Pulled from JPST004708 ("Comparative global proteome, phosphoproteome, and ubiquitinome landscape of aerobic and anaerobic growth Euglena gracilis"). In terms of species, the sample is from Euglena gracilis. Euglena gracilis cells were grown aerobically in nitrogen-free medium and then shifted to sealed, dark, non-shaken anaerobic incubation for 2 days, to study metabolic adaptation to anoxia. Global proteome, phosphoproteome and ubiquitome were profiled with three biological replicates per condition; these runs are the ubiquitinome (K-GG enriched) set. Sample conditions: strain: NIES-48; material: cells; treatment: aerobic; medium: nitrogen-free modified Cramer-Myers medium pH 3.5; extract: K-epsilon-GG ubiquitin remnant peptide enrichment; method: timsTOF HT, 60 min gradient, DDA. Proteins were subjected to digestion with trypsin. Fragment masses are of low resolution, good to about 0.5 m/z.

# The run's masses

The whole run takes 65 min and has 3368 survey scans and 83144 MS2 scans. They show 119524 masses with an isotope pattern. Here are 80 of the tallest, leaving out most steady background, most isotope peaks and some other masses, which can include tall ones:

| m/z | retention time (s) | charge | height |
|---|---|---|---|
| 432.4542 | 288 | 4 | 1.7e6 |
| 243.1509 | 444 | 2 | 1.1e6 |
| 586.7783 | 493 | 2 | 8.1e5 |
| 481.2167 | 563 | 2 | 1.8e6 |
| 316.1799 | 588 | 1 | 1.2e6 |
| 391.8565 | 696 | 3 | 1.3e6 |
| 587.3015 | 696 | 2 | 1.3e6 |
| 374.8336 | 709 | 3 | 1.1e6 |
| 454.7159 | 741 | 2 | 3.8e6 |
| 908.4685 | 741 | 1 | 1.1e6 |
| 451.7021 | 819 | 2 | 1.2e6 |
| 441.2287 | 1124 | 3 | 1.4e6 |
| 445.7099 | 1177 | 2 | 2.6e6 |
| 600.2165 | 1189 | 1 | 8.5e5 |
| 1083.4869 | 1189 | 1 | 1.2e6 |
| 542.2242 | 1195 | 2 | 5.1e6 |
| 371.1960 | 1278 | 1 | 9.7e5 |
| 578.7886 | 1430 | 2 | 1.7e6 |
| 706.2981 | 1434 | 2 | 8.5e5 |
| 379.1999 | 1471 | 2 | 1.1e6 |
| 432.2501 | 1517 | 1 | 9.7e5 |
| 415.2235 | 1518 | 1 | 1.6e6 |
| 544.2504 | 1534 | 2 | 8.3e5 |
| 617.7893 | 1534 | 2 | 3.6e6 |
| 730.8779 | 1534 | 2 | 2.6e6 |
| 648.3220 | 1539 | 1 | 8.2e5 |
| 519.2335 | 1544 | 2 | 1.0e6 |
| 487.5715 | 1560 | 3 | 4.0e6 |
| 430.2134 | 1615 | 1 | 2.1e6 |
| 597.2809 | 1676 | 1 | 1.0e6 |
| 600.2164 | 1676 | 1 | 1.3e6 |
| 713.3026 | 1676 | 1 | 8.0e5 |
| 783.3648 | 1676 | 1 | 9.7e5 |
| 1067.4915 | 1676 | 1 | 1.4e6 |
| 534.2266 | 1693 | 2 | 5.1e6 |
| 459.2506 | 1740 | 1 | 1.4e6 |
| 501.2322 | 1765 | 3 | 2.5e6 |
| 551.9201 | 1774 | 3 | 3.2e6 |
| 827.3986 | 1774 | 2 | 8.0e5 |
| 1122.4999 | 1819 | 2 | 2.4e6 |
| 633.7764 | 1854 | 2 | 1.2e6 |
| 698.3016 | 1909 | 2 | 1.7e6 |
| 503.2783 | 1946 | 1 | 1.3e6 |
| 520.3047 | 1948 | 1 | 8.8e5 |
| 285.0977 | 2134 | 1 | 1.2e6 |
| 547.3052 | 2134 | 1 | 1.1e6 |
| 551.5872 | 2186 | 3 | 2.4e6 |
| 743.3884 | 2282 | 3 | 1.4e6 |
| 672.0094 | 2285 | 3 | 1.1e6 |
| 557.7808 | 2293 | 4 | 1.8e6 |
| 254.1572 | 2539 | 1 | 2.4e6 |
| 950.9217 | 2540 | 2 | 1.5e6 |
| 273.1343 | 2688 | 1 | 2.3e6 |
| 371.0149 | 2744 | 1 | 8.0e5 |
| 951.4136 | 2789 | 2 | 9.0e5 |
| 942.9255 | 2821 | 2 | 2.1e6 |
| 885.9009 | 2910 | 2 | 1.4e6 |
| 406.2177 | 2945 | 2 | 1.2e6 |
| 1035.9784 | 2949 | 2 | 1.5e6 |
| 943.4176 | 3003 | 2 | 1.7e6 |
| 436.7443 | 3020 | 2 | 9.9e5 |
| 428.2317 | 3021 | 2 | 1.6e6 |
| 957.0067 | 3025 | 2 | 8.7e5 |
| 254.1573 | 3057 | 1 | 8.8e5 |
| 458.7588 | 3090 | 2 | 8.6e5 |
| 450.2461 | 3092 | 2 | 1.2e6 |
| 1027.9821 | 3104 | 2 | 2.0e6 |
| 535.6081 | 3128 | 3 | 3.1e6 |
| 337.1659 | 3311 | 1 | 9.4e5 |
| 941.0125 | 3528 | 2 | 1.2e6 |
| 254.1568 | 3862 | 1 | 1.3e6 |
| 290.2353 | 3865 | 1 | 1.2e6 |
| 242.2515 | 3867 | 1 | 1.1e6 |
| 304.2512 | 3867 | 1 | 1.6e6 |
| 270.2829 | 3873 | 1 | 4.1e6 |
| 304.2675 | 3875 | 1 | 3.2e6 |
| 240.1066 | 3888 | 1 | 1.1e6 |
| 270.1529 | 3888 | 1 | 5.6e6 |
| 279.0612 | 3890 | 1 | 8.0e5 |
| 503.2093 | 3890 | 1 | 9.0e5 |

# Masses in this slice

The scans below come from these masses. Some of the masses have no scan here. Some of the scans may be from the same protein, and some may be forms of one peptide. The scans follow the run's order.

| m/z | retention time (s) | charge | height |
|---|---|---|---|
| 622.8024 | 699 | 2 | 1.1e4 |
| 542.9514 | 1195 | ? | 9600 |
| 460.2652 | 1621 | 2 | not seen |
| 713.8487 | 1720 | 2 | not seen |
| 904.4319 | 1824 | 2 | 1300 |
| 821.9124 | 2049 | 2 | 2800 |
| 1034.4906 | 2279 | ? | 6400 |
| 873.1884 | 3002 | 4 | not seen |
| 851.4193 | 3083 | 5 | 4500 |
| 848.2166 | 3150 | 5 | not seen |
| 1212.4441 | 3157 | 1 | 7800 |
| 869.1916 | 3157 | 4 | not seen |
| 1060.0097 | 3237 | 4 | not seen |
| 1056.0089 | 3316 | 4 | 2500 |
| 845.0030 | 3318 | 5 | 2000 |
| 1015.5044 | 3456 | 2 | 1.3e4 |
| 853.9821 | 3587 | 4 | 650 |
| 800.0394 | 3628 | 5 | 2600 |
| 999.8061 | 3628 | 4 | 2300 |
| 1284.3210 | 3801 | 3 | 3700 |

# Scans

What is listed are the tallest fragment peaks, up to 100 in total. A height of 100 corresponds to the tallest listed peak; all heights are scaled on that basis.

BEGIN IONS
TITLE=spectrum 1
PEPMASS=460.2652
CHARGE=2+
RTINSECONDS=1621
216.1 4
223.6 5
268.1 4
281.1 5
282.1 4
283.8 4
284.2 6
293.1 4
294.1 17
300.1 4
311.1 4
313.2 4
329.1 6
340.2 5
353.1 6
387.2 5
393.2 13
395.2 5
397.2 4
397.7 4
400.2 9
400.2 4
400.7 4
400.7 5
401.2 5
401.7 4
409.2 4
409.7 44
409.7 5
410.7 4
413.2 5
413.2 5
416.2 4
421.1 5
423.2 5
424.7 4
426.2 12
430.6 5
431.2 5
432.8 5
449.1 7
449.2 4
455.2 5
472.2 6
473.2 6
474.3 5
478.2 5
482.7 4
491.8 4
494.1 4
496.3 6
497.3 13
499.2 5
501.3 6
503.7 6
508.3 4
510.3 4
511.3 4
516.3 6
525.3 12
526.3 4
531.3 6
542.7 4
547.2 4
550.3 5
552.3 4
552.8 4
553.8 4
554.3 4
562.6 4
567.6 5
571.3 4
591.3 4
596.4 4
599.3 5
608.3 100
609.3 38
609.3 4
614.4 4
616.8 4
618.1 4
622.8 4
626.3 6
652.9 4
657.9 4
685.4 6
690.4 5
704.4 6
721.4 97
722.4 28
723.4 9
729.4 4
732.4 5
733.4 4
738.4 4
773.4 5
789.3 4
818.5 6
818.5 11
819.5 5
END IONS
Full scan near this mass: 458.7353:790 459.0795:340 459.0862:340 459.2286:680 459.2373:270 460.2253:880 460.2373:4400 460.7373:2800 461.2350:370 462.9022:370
Top hit: TPITNVFK, probability 0.99
From: Photosystem I P700 chlorophyll a apoprotein A2 (psaB, P19431, Euglena gracilis)
Peak assignments: 284.2 = a3, 294.1 = y2 or b3-18, 393.2 = y3, 395.2 = b4-18, 409.7 = y7^2, 413.2 = b4, 510.3 = b5-17, 608.3 = y5, 609.3 = y5 isotope, 626.3 = b6, 721.4 = y6, 722.4 = y6 isotope, 773.4 = b7, 818.5 = y7, 819.5 = y7 isotope

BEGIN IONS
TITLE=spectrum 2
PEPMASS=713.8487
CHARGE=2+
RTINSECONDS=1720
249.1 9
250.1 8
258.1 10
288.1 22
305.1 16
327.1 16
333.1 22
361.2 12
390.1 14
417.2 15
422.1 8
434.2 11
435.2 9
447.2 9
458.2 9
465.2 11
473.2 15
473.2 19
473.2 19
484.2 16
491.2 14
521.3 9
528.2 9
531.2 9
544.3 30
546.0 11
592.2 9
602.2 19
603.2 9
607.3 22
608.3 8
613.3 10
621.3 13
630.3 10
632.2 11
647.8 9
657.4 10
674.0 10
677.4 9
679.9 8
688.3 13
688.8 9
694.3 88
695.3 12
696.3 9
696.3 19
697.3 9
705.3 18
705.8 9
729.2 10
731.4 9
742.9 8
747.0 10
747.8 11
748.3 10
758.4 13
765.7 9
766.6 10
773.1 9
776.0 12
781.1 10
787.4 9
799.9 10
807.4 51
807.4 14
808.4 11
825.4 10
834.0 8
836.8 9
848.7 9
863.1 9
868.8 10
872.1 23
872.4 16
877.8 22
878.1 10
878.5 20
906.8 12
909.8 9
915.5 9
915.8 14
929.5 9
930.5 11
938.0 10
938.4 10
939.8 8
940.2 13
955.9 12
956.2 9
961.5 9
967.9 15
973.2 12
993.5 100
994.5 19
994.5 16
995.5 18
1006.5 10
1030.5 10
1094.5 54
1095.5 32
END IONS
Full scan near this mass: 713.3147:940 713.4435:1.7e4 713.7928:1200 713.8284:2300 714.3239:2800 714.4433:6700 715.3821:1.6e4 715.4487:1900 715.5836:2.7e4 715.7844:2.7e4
Top hit: GGAFTGEISAEM[Oxidation]IK, probability 0.99
From: Triosephosphate isomerase (Q6VEG6, Euglena gracilis)
Peak assignments: 305.1 = a4, 333.1 = b4, 390.1 = y3-17, 434.2 = b5, 473.2 = b6-18, 491.2 = b6, 602.2 = b7-18, 603.2 = b7-18 isotope, 607.3 = y5, 608.3 = y5 isotope, 694.3 = y6, 695.3 = y6 isotope, 807.4 = y7, 993.5 = y9, 994.5 = y9 isotope, 1094.5 = y10, 1095.5 = y10 isotope

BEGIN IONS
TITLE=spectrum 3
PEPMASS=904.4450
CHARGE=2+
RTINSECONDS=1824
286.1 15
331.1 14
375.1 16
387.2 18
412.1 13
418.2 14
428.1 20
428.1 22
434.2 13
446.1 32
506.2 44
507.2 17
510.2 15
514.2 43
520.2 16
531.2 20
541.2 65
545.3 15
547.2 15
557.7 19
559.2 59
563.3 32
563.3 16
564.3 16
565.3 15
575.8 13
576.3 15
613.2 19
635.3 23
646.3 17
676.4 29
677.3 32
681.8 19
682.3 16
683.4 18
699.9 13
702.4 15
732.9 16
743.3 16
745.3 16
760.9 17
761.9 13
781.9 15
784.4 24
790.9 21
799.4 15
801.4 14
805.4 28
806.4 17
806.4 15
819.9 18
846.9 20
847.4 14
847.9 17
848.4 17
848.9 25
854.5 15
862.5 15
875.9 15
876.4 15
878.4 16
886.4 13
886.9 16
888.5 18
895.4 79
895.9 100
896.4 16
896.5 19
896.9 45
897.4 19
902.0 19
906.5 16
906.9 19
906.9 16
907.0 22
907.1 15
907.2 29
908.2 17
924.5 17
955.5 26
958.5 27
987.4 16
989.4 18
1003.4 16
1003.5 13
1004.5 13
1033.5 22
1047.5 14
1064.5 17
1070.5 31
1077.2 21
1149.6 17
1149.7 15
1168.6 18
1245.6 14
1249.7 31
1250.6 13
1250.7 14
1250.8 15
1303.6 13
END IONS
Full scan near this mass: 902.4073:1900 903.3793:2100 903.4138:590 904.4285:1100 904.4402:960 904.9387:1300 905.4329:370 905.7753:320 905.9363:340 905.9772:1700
Top hit: DGDGTITTK[GG]ELGTVMR, probability 0.99
From: Calmodulin (P11118, Euglena gracilis)
Peak assignments: 387.2 = y3-18, 428.1 = b5-18, 446.1 = b5, 506.2 = y4, 507.2 = y4 isotope, 531.2 = a6, 541.2 = b6-18, 545.3 = y5-18, 559.2 = b6, 563.3 = y5, 676.4 = y6, 681.8 = y11^2, 743.3 = b8-18, 760.9 = y13^2, 805.4 = y7, 806.4 = y7 isotope, 846.9 = y15^2, 895.4 = precursor-18^2, 1003.4 = b9, 1047.5 = y8, 1245.6 = b11, 1249.7 = y10, 1250.6 = y10 isotope

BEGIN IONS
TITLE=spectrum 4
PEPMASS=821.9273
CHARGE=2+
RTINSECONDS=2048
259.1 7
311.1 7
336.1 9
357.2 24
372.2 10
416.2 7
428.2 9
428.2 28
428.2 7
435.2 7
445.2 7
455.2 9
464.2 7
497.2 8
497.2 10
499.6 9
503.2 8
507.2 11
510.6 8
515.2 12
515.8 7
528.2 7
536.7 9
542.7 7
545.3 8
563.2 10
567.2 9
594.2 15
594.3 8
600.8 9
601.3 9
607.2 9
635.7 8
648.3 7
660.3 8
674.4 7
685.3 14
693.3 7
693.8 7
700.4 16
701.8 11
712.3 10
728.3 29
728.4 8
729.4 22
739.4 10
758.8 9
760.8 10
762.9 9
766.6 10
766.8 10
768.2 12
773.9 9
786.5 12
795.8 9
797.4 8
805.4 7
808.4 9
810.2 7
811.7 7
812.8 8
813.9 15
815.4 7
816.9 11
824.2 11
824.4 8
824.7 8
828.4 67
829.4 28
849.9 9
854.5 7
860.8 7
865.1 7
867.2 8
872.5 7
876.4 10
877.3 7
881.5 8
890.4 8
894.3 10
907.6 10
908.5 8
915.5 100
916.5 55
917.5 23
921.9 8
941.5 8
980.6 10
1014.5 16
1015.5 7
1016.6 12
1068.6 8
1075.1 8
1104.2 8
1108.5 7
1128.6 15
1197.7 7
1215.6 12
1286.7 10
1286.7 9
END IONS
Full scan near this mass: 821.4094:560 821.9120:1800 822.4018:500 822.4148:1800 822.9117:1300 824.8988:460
Top hit: AWVASNVSPSVAAEVR, probability 0.99
From: Triosephosphate isomerase (Q6VEG6, Euglena gracilis)
Peak assignments: 357.2 = b3, 428.2 = b4, 497.2 = b5-18, 515.2 = b5, 528.2 = y5-17, 545.3 = y5, 601.3 = a6, 693.3 = y14^2, 700.4 = a7, 728.3 = b7, 786.5 = y15^2, 797.4 = b8-18, 812.8 = precursor-18^2, 815.4 = b8, 828.4 = y8, 829.4 = y8 isotope, 915.5 = y9, 916.5 = y9 isotope, 1014.5 = y10, 1015.5 = y10 isotope, 1128.6 = y11, 1197.7 = y12-18, 1215.6 = y12, 1286.7 = y13

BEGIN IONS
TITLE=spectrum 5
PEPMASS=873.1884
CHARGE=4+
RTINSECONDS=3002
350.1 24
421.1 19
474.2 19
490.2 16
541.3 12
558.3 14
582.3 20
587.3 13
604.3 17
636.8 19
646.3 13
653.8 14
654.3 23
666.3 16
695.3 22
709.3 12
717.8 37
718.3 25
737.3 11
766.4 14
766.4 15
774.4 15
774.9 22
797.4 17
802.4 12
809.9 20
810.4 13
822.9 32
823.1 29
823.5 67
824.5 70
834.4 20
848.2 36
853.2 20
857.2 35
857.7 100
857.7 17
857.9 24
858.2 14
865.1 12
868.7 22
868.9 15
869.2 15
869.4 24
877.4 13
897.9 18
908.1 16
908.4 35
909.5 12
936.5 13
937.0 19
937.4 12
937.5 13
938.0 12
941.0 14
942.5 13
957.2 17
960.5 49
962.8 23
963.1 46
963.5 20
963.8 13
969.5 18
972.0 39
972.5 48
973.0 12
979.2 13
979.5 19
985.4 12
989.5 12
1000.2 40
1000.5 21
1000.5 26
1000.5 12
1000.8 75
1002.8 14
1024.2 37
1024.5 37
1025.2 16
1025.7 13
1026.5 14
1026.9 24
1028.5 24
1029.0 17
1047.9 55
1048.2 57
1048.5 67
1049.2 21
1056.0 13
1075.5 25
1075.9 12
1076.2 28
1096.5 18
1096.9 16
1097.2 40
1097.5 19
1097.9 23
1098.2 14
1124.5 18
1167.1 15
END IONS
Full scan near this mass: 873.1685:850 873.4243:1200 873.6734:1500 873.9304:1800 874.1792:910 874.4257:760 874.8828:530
Top hit: TTM[Oxidation]AALYTHHQYIAGFIM[Oxidation]TGAFAHGAIFFIR, probability 0.99
From: Photosystem I P700 chlorophyll a apoprotein A2 (psaB, P19431, Euglena gracilis)
Peak assignments: 350.1 = b3, 421.1 = b4, 474.2 = b5-18, 582.3 = y4, 587.3 = b6-18, 695.3 = y5 or b18^3, 717.8 = b12^2, 766.4 = y6, 823.5 = y7, 834.4 = y15^2, 869.4 = b8, 908.4 = y16^2 or y24^3, 936.5 = y17^2, 960.5 = y8, 972.5 = y18^2, 1000.2 = y26^3, 1024.2 = y27^3, 1028.5 = y19^2, 1047.9 = y28^3

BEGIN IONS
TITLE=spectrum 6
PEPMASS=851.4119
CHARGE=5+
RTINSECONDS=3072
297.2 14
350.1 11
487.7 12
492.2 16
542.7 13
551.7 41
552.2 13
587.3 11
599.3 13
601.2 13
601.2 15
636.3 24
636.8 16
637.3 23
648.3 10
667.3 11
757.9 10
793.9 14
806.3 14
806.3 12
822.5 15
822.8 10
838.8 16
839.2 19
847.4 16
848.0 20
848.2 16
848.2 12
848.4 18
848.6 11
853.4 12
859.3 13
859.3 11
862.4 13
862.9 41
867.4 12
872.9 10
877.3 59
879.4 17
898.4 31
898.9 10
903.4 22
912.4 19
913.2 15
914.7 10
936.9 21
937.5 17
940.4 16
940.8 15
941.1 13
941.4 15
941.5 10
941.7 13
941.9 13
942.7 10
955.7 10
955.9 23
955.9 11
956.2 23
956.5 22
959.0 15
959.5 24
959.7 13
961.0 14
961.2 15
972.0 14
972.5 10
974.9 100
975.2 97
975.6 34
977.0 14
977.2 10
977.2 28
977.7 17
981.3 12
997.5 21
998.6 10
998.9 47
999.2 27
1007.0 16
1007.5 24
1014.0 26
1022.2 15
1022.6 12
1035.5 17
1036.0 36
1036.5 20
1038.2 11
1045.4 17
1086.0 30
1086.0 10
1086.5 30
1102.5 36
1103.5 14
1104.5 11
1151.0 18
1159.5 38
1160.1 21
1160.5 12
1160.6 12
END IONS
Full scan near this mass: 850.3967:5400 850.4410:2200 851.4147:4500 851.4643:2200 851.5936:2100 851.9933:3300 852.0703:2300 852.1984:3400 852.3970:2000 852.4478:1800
Top hit: TTM[Oxidation]AALYTHHQYIAGFIM[Oxidation]TGAFAHGAIFFIRDFDEEK, probability 0.90
From: Photosystem I P700 chlorophyll a apoprotein A2 (psaB, P19431, Euglena gracilis)
Peak assignments: 350.1 = b3, 492.2 = b5, 587.3 = b6-18, 667.3 = y5, 1036.0 = y18^2, 1086.5 = y19^2, 1159.5 = y20^2

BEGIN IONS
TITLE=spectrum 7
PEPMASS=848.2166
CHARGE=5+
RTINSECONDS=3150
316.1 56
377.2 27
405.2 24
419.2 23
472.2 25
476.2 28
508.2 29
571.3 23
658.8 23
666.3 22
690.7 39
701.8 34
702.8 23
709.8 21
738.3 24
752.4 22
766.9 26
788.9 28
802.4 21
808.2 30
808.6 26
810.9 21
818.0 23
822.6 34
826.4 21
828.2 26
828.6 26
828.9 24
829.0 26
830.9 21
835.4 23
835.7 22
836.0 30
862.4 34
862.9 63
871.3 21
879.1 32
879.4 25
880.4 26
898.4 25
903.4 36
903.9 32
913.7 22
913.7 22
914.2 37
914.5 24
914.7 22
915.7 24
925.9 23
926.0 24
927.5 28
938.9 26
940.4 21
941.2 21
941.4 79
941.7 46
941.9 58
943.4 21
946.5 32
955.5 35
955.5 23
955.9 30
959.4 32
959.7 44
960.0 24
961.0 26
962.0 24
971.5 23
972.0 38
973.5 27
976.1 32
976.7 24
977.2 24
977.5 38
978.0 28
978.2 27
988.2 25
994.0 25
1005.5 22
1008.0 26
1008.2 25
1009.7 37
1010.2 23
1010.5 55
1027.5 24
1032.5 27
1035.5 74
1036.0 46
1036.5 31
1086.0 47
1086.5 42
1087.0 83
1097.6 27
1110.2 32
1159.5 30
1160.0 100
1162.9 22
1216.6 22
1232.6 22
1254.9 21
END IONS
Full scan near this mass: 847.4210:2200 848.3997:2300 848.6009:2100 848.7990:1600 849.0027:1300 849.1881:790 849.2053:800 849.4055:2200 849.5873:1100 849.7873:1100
Top hit: TTMAALYTHHQYIAGFIM[Oxidation]TGAFAHGAIFFIRDFDEEK, probability 0.99
From: Photosystem I P700 chlorophyll a apoprotein A2 (psaB, P19431, Euglena gracilis)
Peak assignments: 405.2 = y3 or b4, 476.2 = b5, 571.3 = b6-18, 709.8 = b12^2, 752.4 = b7, 835.4 = b8-18, 903.9 = b16^2 or b25^3, 1035.5 = y18^2, 1086.0 = y19^2, 1160.0 = y20^2

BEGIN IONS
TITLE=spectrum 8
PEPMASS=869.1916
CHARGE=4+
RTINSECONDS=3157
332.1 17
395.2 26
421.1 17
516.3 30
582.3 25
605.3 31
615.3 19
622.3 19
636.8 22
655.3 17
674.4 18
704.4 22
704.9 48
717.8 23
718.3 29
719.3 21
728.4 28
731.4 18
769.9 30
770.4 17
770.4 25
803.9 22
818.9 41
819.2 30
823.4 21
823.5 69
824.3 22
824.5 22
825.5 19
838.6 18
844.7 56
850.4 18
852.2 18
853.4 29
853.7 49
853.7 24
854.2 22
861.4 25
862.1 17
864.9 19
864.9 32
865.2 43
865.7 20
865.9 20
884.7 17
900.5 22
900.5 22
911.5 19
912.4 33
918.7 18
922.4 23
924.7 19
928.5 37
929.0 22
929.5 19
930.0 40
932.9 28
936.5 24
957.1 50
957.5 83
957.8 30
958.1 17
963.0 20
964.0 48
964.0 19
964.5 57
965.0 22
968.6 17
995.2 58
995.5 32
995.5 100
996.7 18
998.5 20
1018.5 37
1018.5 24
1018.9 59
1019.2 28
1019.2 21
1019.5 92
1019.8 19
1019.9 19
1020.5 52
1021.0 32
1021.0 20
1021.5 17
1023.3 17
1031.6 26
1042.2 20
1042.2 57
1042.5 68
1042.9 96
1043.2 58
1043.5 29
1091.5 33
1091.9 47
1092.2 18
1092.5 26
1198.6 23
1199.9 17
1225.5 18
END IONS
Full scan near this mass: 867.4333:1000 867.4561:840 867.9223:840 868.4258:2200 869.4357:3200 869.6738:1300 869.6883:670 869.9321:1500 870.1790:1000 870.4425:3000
Against scan 5, this peptide measures about 15.99 Da lighter. Shared peaks include scan 5's b4, y4 and y7. Moved by the same mass, divided by the ion's charge: scan 5's y17^2 to 928.5, y18^2 to 964.5, y19^2 to 1021.0, y26^3 to 995.2, y27^3 to 1018.9.
Top hit: TTM[Oxidation]AALYTHHQYIAGFIMTGAFAHGAIFFIR, probability 0.99
From: Photosystem I P700 chlorophyll a apoprotein A2 (psaB, P19431, Euglena gracilis)
Peak assignments: 332.1 = b3-18, 421.1 = b4, 582.3 = y4, 605.3 = b6, 823.5 = y7, 838.6 = b15^2, 864.9 = precursor-18^4, 912.4 = b16^2, 928.5 = y17^2, 957.5 = y25^3, 964.5 = y18^2, 968.6 = b17^2, 995.2 = y26^3, 1018.9 = y27^3, 1021.0 = y19^2, 1031.6 = y9, 1042.5 = y28^3, 1091.5 = y29^3

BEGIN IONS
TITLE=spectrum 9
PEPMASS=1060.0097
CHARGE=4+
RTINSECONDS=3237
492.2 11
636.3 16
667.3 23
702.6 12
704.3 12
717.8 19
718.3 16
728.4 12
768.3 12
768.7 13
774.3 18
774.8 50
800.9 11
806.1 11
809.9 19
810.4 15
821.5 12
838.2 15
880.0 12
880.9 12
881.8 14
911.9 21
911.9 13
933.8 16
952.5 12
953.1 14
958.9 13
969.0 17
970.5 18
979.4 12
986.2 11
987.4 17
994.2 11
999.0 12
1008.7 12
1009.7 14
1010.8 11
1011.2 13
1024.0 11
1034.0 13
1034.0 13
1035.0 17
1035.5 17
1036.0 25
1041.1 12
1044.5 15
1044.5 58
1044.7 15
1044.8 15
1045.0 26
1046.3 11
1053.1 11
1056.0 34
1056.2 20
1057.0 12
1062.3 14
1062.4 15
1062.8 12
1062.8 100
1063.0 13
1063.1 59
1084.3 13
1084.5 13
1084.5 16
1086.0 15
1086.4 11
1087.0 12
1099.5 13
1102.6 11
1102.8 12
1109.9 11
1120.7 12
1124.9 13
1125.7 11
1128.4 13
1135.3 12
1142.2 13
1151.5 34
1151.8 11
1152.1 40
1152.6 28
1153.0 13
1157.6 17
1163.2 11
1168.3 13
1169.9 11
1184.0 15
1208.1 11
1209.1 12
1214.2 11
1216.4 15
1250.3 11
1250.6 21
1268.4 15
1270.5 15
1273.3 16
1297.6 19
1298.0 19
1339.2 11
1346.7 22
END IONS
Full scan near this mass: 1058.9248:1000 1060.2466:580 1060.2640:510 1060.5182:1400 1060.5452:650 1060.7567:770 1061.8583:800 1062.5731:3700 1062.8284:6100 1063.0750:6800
Top hit: TTM[Oxidation]AALYTHHQYIAGFIMTGAFAHGAIFFIRDFDEEK, probability 0.90
From: Photosystem I P700 chlorophyll a apoprotein A2 (psaB, P19431, Euglena gracilis)
Peak assignments: 492.2 = b5, 667.3 = y5, 768.3 = b7, 774.8 = b13^2, 1034.0 = b18^2, 1035.5 = y18^2, 1062.8 = b29^3, 1084.5 = b19^2, 1086.0 = y19^2, 1152.1 = y20^2, 1208.1 = y21^2

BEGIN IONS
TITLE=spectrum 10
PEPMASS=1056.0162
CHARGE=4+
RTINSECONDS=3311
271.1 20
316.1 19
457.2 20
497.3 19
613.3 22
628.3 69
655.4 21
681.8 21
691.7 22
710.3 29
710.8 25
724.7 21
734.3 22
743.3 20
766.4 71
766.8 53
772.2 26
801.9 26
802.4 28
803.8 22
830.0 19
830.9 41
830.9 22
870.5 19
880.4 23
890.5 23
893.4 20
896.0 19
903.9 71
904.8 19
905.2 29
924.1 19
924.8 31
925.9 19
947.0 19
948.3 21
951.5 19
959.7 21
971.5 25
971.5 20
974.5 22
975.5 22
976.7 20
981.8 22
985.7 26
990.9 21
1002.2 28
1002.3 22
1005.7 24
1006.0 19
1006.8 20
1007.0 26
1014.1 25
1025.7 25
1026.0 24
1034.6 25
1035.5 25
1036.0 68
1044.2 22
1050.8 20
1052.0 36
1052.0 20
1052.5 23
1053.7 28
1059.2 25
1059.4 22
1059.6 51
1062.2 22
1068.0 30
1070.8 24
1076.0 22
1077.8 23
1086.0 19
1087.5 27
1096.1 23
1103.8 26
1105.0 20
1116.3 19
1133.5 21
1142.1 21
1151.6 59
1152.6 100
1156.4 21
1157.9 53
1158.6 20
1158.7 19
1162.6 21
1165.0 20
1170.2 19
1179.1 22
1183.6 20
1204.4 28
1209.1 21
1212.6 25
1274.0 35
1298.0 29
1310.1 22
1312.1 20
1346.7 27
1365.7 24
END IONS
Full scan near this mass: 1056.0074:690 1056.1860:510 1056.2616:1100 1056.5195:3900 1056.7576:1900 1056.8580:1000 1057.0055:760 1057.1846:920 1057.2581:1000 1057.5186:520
Compared with scan 9, this peptide measures about 15.97 Da lighter. Shared peaks include scan 9's y19^2 and y20^2. Shifted by that mass, divided by the ion's charge: scan 9's b18^2 to 1026.0.
Top hit: TTMAALYTHHQYIAGFIMTGAFAHGAIFFIRDFDEEK, probability 0.90
From: Photosystem I P700 chlorophyll a apoprotein A2 (psaB, P19431, Euglena gracilis)
Peak assignments: 316.1 = b3-18, 628.3 = b11^2, 734.3 = b7-18, 766.4 = b13^2, 801.9 = b14^2, 830.9 = b15^2, 903.9 = b16^2, 1026.0 = b18^2, 1036.0 = y18^2, 1086.0 = y19^2, 1151.6 = y20^2, 1346.7 = b25^2

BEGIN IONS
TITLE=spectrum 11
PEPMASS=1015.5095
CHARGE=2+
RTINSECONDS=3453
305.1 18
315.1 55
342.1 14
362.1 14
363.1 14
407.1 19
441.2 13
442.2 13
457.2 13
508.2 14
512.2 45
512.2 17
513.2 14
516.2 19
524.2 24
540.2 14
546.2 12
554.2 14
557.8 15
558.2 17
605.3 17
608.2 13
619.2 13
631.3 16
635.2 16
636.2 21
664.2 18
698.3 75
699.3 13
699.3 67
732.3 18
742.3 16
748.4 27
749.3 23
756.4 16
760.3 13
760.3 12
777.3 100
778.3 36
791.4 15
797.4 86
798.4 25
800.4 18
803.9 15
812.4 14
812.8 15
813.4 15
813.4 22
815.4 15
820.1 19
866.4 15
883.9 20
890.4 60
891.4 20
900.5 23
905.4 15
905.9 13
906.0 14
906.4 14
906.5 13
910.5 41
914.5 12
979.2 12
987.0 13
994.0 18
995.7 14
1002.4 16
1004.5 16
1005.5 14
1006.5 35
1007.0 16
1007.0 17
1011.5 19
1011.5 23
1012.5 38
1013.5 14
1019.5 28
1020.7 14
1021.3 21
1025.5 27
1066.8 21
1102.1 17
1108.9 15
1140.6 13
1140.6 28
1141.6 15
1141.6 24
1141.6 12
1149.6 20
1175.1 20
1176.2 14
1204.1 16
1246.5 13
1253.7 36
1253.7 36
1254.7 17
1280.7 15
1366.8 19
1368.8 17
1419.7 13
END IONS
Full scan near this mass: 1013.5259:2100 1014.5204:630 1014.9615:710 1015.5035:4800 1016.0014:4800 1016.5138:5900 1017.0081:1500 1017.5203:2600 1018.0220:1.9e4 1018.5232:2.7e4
Top hit: GYWQELIETLVWAHER, probability 0.99
From: Photosystem I P700 chlorophyll a apoprotein A2 (psaB, P19431, Euglena gracilis)
Peak assignments: 407.1 = b3, 441.2 = y3, 512.2 = y4, 636.2 = a5, 664.2 = b5, 698.3 = y5, 699.3 = y5 isotope, 748.4 = y12^2, 760.3 = b6-17, 777.3 = b6, 778.3 = b6 isotope, 797.4 = y6, 798.4 = y6 isotope, 812.4 = y13^2, 890.4 = b7, 891.4 = b7 isotope, 905.4 = y14^2, 910.5 = y7, 987.0 = y15^2, 1002.4 = b8-17, 1006.5 = precursor-18^2, 1011.5 = y8, 1019.5 = b8, 1140.6 = y9, 1141.6 = y9 isotope, 1253.7 = y10, 1366.8 = y11

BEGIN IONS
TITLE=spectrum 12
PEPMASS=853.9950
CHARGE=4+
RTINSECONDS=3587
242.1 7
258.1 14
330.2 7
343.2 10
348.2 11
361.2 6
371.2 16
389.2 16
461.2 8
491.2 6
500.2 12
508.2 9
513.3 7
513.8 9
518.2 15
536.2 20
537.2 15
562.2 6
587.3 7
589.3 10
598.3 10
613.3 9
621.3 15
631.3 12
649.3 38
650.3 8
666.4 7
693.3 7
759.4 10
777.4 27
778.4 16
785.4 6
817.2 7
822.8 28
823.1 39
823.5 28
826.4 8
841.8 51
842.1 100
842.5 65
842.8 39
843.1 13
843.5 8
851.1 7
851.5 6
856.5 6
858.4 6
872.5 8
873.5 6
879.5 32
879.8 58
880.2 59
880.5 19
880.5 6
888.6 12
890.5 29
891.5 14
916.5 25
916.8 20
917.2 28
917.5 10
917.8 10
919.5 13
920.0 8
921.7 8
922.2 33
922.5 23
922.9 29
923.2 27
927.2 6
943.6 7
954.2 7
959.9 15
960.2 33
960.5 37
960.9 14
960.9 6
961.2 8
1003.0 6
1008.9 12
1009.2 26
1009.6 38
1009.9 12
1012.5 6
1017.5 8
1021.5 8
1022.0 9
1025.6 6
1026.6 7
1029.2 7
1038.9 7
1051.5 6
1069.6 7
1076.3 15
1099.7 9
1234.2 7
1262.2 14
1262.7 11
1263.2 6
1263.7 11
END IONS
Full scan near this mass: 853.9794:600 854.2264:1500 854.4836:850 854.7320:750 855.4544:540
Top hit: STSLFLQIGPGDFLVHHAIALGLHTTTLILVK, probability 0.99
From: Photosystem I P700 chlorophyll a apoprotein A2 (psaB, P19431, Euglena gracilis)
Peak assignments: 258.1 = b3-18, 371.2 = b4-18, 389.2 = b4, 508.2 = a5, 513.3 = y9^2, 518.2 = b5-18, 536.2 = b5, 598.3 = y11^2, 621.3 = a6, 631.3 = b6-18, 649.3 = b6, 650.3 = b6 isotope, 759.4 = b7-18 or b22^3, 777.4 = b7, 778.4 = b7 isotope, 823.1 = y23^3, 842.1 = y24^3 or y16-18^2, 851.1 = y16^2, 872.5 = b8-18, 879.8 = y25^3, 888.6 = y8, 890.5 = b8, 891.5 = b8 isotope, 919.5 = y17^2 or a9, 922.2 = y26^3, 960.2 = y27^3 or y18-18^2, 1017.5 = b19^2, 1026.6 = b10-18, 1099.7 = y20^2, 1262.2 = y24^2

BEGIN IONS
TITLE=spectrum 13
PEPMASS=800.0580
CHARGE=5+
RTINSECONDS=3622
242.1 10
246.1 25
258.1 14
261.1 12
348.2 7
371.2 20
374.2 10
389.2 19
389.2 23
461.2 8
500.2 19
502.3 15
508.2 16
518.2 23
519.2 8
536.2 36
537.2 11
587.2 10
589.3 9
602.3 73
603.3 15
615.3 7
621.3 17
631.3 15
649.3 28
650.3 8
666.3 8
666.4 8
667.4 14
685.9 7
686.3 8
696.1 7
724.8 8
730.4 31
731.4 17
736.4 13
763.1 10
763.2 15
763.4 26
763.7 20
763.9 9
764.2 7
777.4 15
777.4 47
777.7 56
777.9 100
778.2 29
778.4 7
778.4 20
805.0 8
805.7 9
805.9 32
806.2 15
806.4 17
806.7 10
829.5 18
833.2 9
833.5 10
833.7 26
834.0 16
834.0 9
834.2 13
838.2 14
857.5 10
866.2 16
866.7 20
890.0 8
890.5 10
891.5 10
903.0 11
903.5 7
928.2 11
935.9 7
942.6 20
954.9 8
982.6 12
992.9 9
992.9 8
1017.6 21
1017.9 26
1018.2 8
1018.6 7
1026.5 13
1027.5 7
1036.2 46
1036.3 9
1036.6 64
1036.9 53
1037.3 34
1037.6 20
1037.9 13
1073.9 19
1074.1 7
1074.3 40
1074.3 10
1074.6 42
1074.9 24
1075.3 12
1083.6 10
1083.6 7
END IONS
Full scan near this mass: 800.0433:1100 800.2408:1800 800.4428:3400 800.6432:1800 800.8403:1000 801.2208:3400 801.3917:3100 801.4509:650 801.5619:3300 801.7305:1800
Compared with scan 12, this peptide measures about 583.30 Da heavier. Recurring here: scan 12's b4, b5, b6, b7 and b8. Moved by the same mass, divided by the ion's charge: that scan's y9^2 to 805.0 (y15^2 here), y11^2 to 890.0 (y17^2 here).
Top hit: STSLFLQIGPGDFLVHHAIALGLHTTTLILVKGALDAR, probability 0.90
From: Photosystem I P700 chlorophyll a apoprotein A2 (psaB, P19431, Euglena gracilis)
Peak assignments: 246.1 = y2, 258.1 = b3-18, 371.2 = b4-18, 389.2 = b4, 508.2 = a5, 518.2 = b5-18, 519.2 = b5-18 isotope, 536.2 = b5, 537.2 = b5 isotope, 602.3 = y6, 603.3 = y6 isotope, 621.3 = a6, 631.3 = b6-18, 649.3 = b6, 650.3 = b6 isotope, 685.9 = y13^2, 730.4 = y7, 731.4 = y7 isotope, 777.4 = b7, 805.0 = y15^2, 829.5 = y8, 890.0 = y17^2, 890.5 = b8, 942.6 = y9, 982.6 = y19^2, 1017.6 = b19^2 or y29^3, 1026.5 = b10-18, 1036.6 = y30^3, 1074.6 = y21^2, 1083.6 = b11-18

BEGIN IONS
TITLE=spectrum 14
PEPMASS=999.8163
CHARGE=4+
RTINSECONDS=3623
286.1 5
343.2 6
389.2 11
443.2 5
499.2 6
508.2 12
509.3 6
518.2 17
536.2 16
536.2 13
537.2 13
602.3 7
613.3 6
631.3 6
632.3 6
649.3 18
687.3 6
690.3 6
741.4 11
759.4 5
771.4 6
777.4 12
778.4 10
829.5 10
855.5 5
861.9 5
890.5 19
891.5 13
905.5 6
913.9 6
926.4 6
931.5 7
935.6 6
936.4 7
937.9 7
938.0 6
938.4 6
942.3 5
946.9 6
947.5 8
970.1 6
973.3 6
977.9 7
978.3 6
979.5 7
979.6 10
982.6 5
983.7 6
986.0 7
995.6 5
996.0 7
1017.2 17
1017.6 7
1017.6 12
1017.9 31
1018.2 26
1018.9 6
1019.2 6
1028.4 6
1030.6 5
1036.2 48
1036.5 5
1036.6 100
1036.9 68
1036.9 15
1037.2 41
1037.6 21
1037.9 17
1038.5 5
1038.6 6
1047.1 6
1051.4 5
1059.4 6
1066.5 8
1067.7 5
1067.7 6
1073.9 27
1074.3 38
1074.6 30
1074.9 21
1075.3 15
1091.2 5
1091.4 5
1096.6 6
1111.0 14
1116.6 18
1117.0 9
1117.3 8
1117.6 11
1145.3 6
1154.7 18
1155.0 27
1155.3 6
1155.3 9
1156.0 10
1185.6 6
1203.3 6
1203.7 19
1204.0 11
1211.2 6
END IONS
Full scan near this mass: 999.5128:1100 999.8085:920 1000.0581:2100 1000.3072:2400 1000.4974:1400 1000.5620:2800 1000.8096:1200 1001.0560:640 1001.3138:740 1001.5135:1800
The same neutral mass as scan 13, in a different charge state and at about the same time. Shared peaks include scan 13's b5, b6, b7, b8, y6, y8, y21^2 and y30^3.
Top hit: STSLFLQIGPGDFLVHHAIALGLHTTTLILVKGALDAR, probability 0.90
From: Photosystem I P700 chlorophyll a apoprotein A2 (psaB, P19431, Euglena gracilis)
Peak assignments: 343.2 = y3-18, 389.2 = b4, 508.2 = a5, 518.2 = b5-18, 536.2 = b5, 602.3 = y6, 631.3 = b6-18, 649.3 = b6, 777.4 = b7, 829.5 = y8, 890.5 = b8, 891.5 = b8 isotope, 947.5 = b9, 1017.9 = b19^2, 1036.6 = y30^3, 1074.6 = y21^2, 1117.0 = y32^3, 1154.7 = y33^3, 1203.7 = y34^3, 1211.2 = y23^2

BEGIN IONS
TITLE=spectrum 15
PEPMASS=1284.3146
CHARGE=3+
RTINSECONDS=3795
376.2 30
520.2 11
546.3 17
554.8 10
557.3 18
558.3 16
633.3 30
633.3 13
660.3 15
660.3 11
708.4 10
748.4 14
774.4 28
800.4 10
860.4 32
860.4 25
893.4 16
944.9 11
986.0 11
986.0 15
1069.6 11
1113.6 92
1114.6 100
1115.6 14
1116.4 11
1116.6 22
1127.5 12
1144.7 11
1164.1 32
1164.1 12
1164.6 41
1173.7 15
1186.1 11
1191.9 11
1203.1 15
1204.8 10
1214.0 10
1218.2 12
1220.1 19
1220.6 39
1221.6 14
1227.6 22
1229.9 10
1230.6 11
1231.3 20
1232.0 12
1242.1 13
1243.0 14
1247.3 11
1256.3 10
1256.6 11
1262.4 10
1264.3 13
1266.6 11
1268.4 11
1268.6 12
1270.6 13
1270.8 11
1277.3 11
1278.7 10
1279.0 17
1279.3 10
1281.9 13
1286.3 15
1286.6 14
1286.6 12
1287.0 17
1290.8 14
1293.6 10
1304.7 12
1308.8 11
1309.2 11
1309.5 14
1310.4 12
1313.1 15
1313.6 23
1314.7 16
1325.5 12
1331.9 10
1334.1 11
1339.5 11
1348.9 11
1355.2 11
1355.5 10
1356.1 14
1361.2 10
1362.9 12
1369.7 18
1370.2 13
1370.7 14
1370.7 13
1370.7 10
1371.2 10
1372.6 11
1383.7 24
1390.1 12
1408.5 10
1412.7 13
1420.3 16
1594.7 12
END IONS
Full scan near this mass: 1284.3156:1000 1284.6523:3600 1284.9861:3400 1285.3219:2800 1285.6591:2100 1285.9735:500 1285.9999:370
Top hit: NIYELNILLSSDSSNAFSASQAIWLPGWLNGINDK, probability 0.90
From: Photosystem I P700 chlorophyll a apoprotein A2 (psaB, P19431, Euglena gracilis)
Peak assignments: 376.2 = y3, 520.2 = b4, 546.3 = y5, 633.3 = b5, 660.3 = y6, 860.4 = b7, 986.0 = y18^2, 1069.6 = b9-17, 1113.6 = y10, 1164.1 = b22^2, 1173.7 = b10, 1220.6 = b23^2, 1313.1 = b24^2, 1339.5 = y25^2, 1369.7 = b25^2, 1383.7 = y26^2, 1412.7 = y12

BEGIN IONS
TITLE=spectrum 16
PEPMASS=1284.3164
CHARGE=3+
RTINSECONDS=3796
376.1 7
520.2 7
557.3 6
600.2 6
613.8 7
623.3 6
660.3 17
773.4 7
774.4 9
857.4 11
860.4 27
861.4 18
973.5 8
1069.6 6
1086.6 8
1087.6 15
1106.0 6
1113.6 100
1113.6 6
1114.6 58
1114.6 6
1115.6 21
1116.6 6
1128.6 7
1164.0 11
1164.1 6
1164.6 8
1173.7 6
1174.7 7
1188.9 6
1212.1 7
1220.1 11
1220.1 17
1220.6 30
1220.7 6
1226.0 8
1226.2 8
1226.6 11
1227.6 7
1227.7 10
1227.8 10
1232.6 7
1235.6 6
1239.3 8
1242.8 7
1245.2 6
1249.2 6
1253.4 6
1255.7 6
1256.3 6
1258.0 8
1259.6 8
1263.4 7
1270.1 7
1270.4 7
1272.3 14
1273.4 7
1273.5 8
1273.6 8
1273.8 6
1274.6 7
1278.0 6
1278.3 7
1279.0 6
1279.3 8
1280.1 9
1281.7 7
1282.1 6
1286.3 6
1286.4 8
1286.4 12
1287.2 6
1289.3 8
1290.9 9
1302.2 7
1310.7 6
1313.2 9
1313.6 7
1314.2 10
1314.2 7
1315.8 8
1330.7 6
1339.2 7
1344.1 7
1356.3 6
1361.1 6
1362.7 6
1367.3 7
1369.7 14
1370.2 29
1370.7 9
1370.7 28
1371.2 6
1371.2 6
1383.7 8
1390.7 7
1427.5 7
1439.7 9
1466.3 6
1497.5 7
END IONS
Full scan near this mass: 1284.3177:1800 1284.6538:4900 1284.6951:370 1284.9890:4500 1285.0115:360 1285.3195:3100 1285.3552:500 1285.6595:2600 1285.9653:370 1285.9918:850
The same precursor as scan 15 and at about the same time. Recurring here: that scan's b10, b22^2, b23^2, b24^2, b25^2, y3, y6 and y10.
Top hit: NIYELNILLSSDSSNAFSASQAIWLPGWLNGINDK, probability 0.90
From: Photosystem I P700 chlorophyll a apoprotein A2 (psaB, P19431, Euglena gracilis)
Peak assignments: 376.1 = y3, 520.2 = b4, 660.3 = y6, 773.4 = y7, 860.4 = b7, 861.4 = b7 isotope, 973.5 = b8, 1069.6 = b9-17, 1086.6 = b9, 1113.6 = y10, 1164.0 = b22^2, 1173.7 = b10, 1220.6 = b23^2, 1226.6 = y11, 1227.6 = y11 isotope, 1313.2 = b24^2, 1369.7 = b25^2, 1439.7 = y27^2

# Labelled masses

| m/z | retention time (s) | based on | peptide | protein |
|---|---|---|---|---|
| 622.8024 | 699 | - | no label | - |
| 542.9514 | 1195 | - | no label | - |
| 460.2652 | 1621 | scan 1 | TPITNVFK | psaB |
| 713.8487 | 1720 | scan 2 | GGAFTGEISAEM[Oxidation]IK | Triosephosphate isomerase (Q6VEG6) |
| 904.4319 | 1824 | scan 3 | DGDGTITTK[GG]ELGTVMR | Calmodulin (P11118) |
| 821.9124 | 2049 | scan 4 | AWVASNVSPSVAAEVR | Triosephosphate isomerase (Q6VEG6) |
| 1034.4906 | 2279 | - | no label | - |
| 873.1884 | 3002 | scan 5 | TTM[Oxidation]AALYTHHQYIAGFIM[Oxidation]TGAFAHGAIFFIR | psaB |
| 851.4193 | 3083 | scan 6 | TTM[Oxidation]AALYTHHQYIAGFIM[Oxidation]TGAFAHGAIFFIRDFDEEK | psaB |
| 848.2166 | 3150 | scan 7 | TTMAALYTHHQYIAGFIM[Oxidation]TGAFAHGAIFFIRDFDEEK | psaB |
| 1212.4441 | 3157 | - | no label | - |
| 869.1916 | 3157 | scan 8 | TTM[Oxidation]AALYTHHQYIAGFIMTGAFAHGAIFFIR | psaB |
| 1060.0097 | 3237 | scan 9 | TTM[Oxidation]AALYTHHQYIAGFIMTGAFAHGAIFFIRDFDEEK | psaB |
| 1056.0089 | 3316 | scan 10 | TTMAALYTHHQYIAGFIMTGAFAHGAIFFIRDFDEEK | psaB |
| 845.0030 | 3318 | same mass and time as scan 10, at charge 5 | TTMAALYTHHQYIAGFIMTGAFAHGAIFFIRDFDEEK | psaB |
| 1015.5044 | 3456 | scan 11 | GYWQELIETLVWAHER | psaB |
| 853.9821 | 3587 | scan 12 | STSLFLQIGPGDFLVHHAIALGLHTTTLILVK | psaB |
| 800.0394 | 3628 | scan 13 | STSLFLQIGPGDFLVHHAIALGLHTTTLILVKGALDAR | psaB |
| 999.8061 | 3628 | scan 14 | STSLFLQIGPGDFLVHHAIALGLHTTTLILVKGALDAR | psaB |
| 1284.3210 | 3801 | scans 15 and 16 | NIYELNILLSSDSSNAFSASQAIWLPGWLNGINDK | psaB |

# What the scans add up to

- Scans 1, 5, 6, 7, 8, 9, 10, 11, 12, 13, 14, 15 and 16: 7 peptides of Photosystem I P700 chlorophyll a apoprotein A2 (psaB, P19431, Euglena gracilis). These scans cover residues 366-402, 470-542 and 669-692 of its 734 residues.
- Scans 2 and 4: 2 peptides of Triosephosphate isomerase (Q6VEG6, Euglena gracilis). These scans cover residues 72-85 and 195-210 of its 255 residues.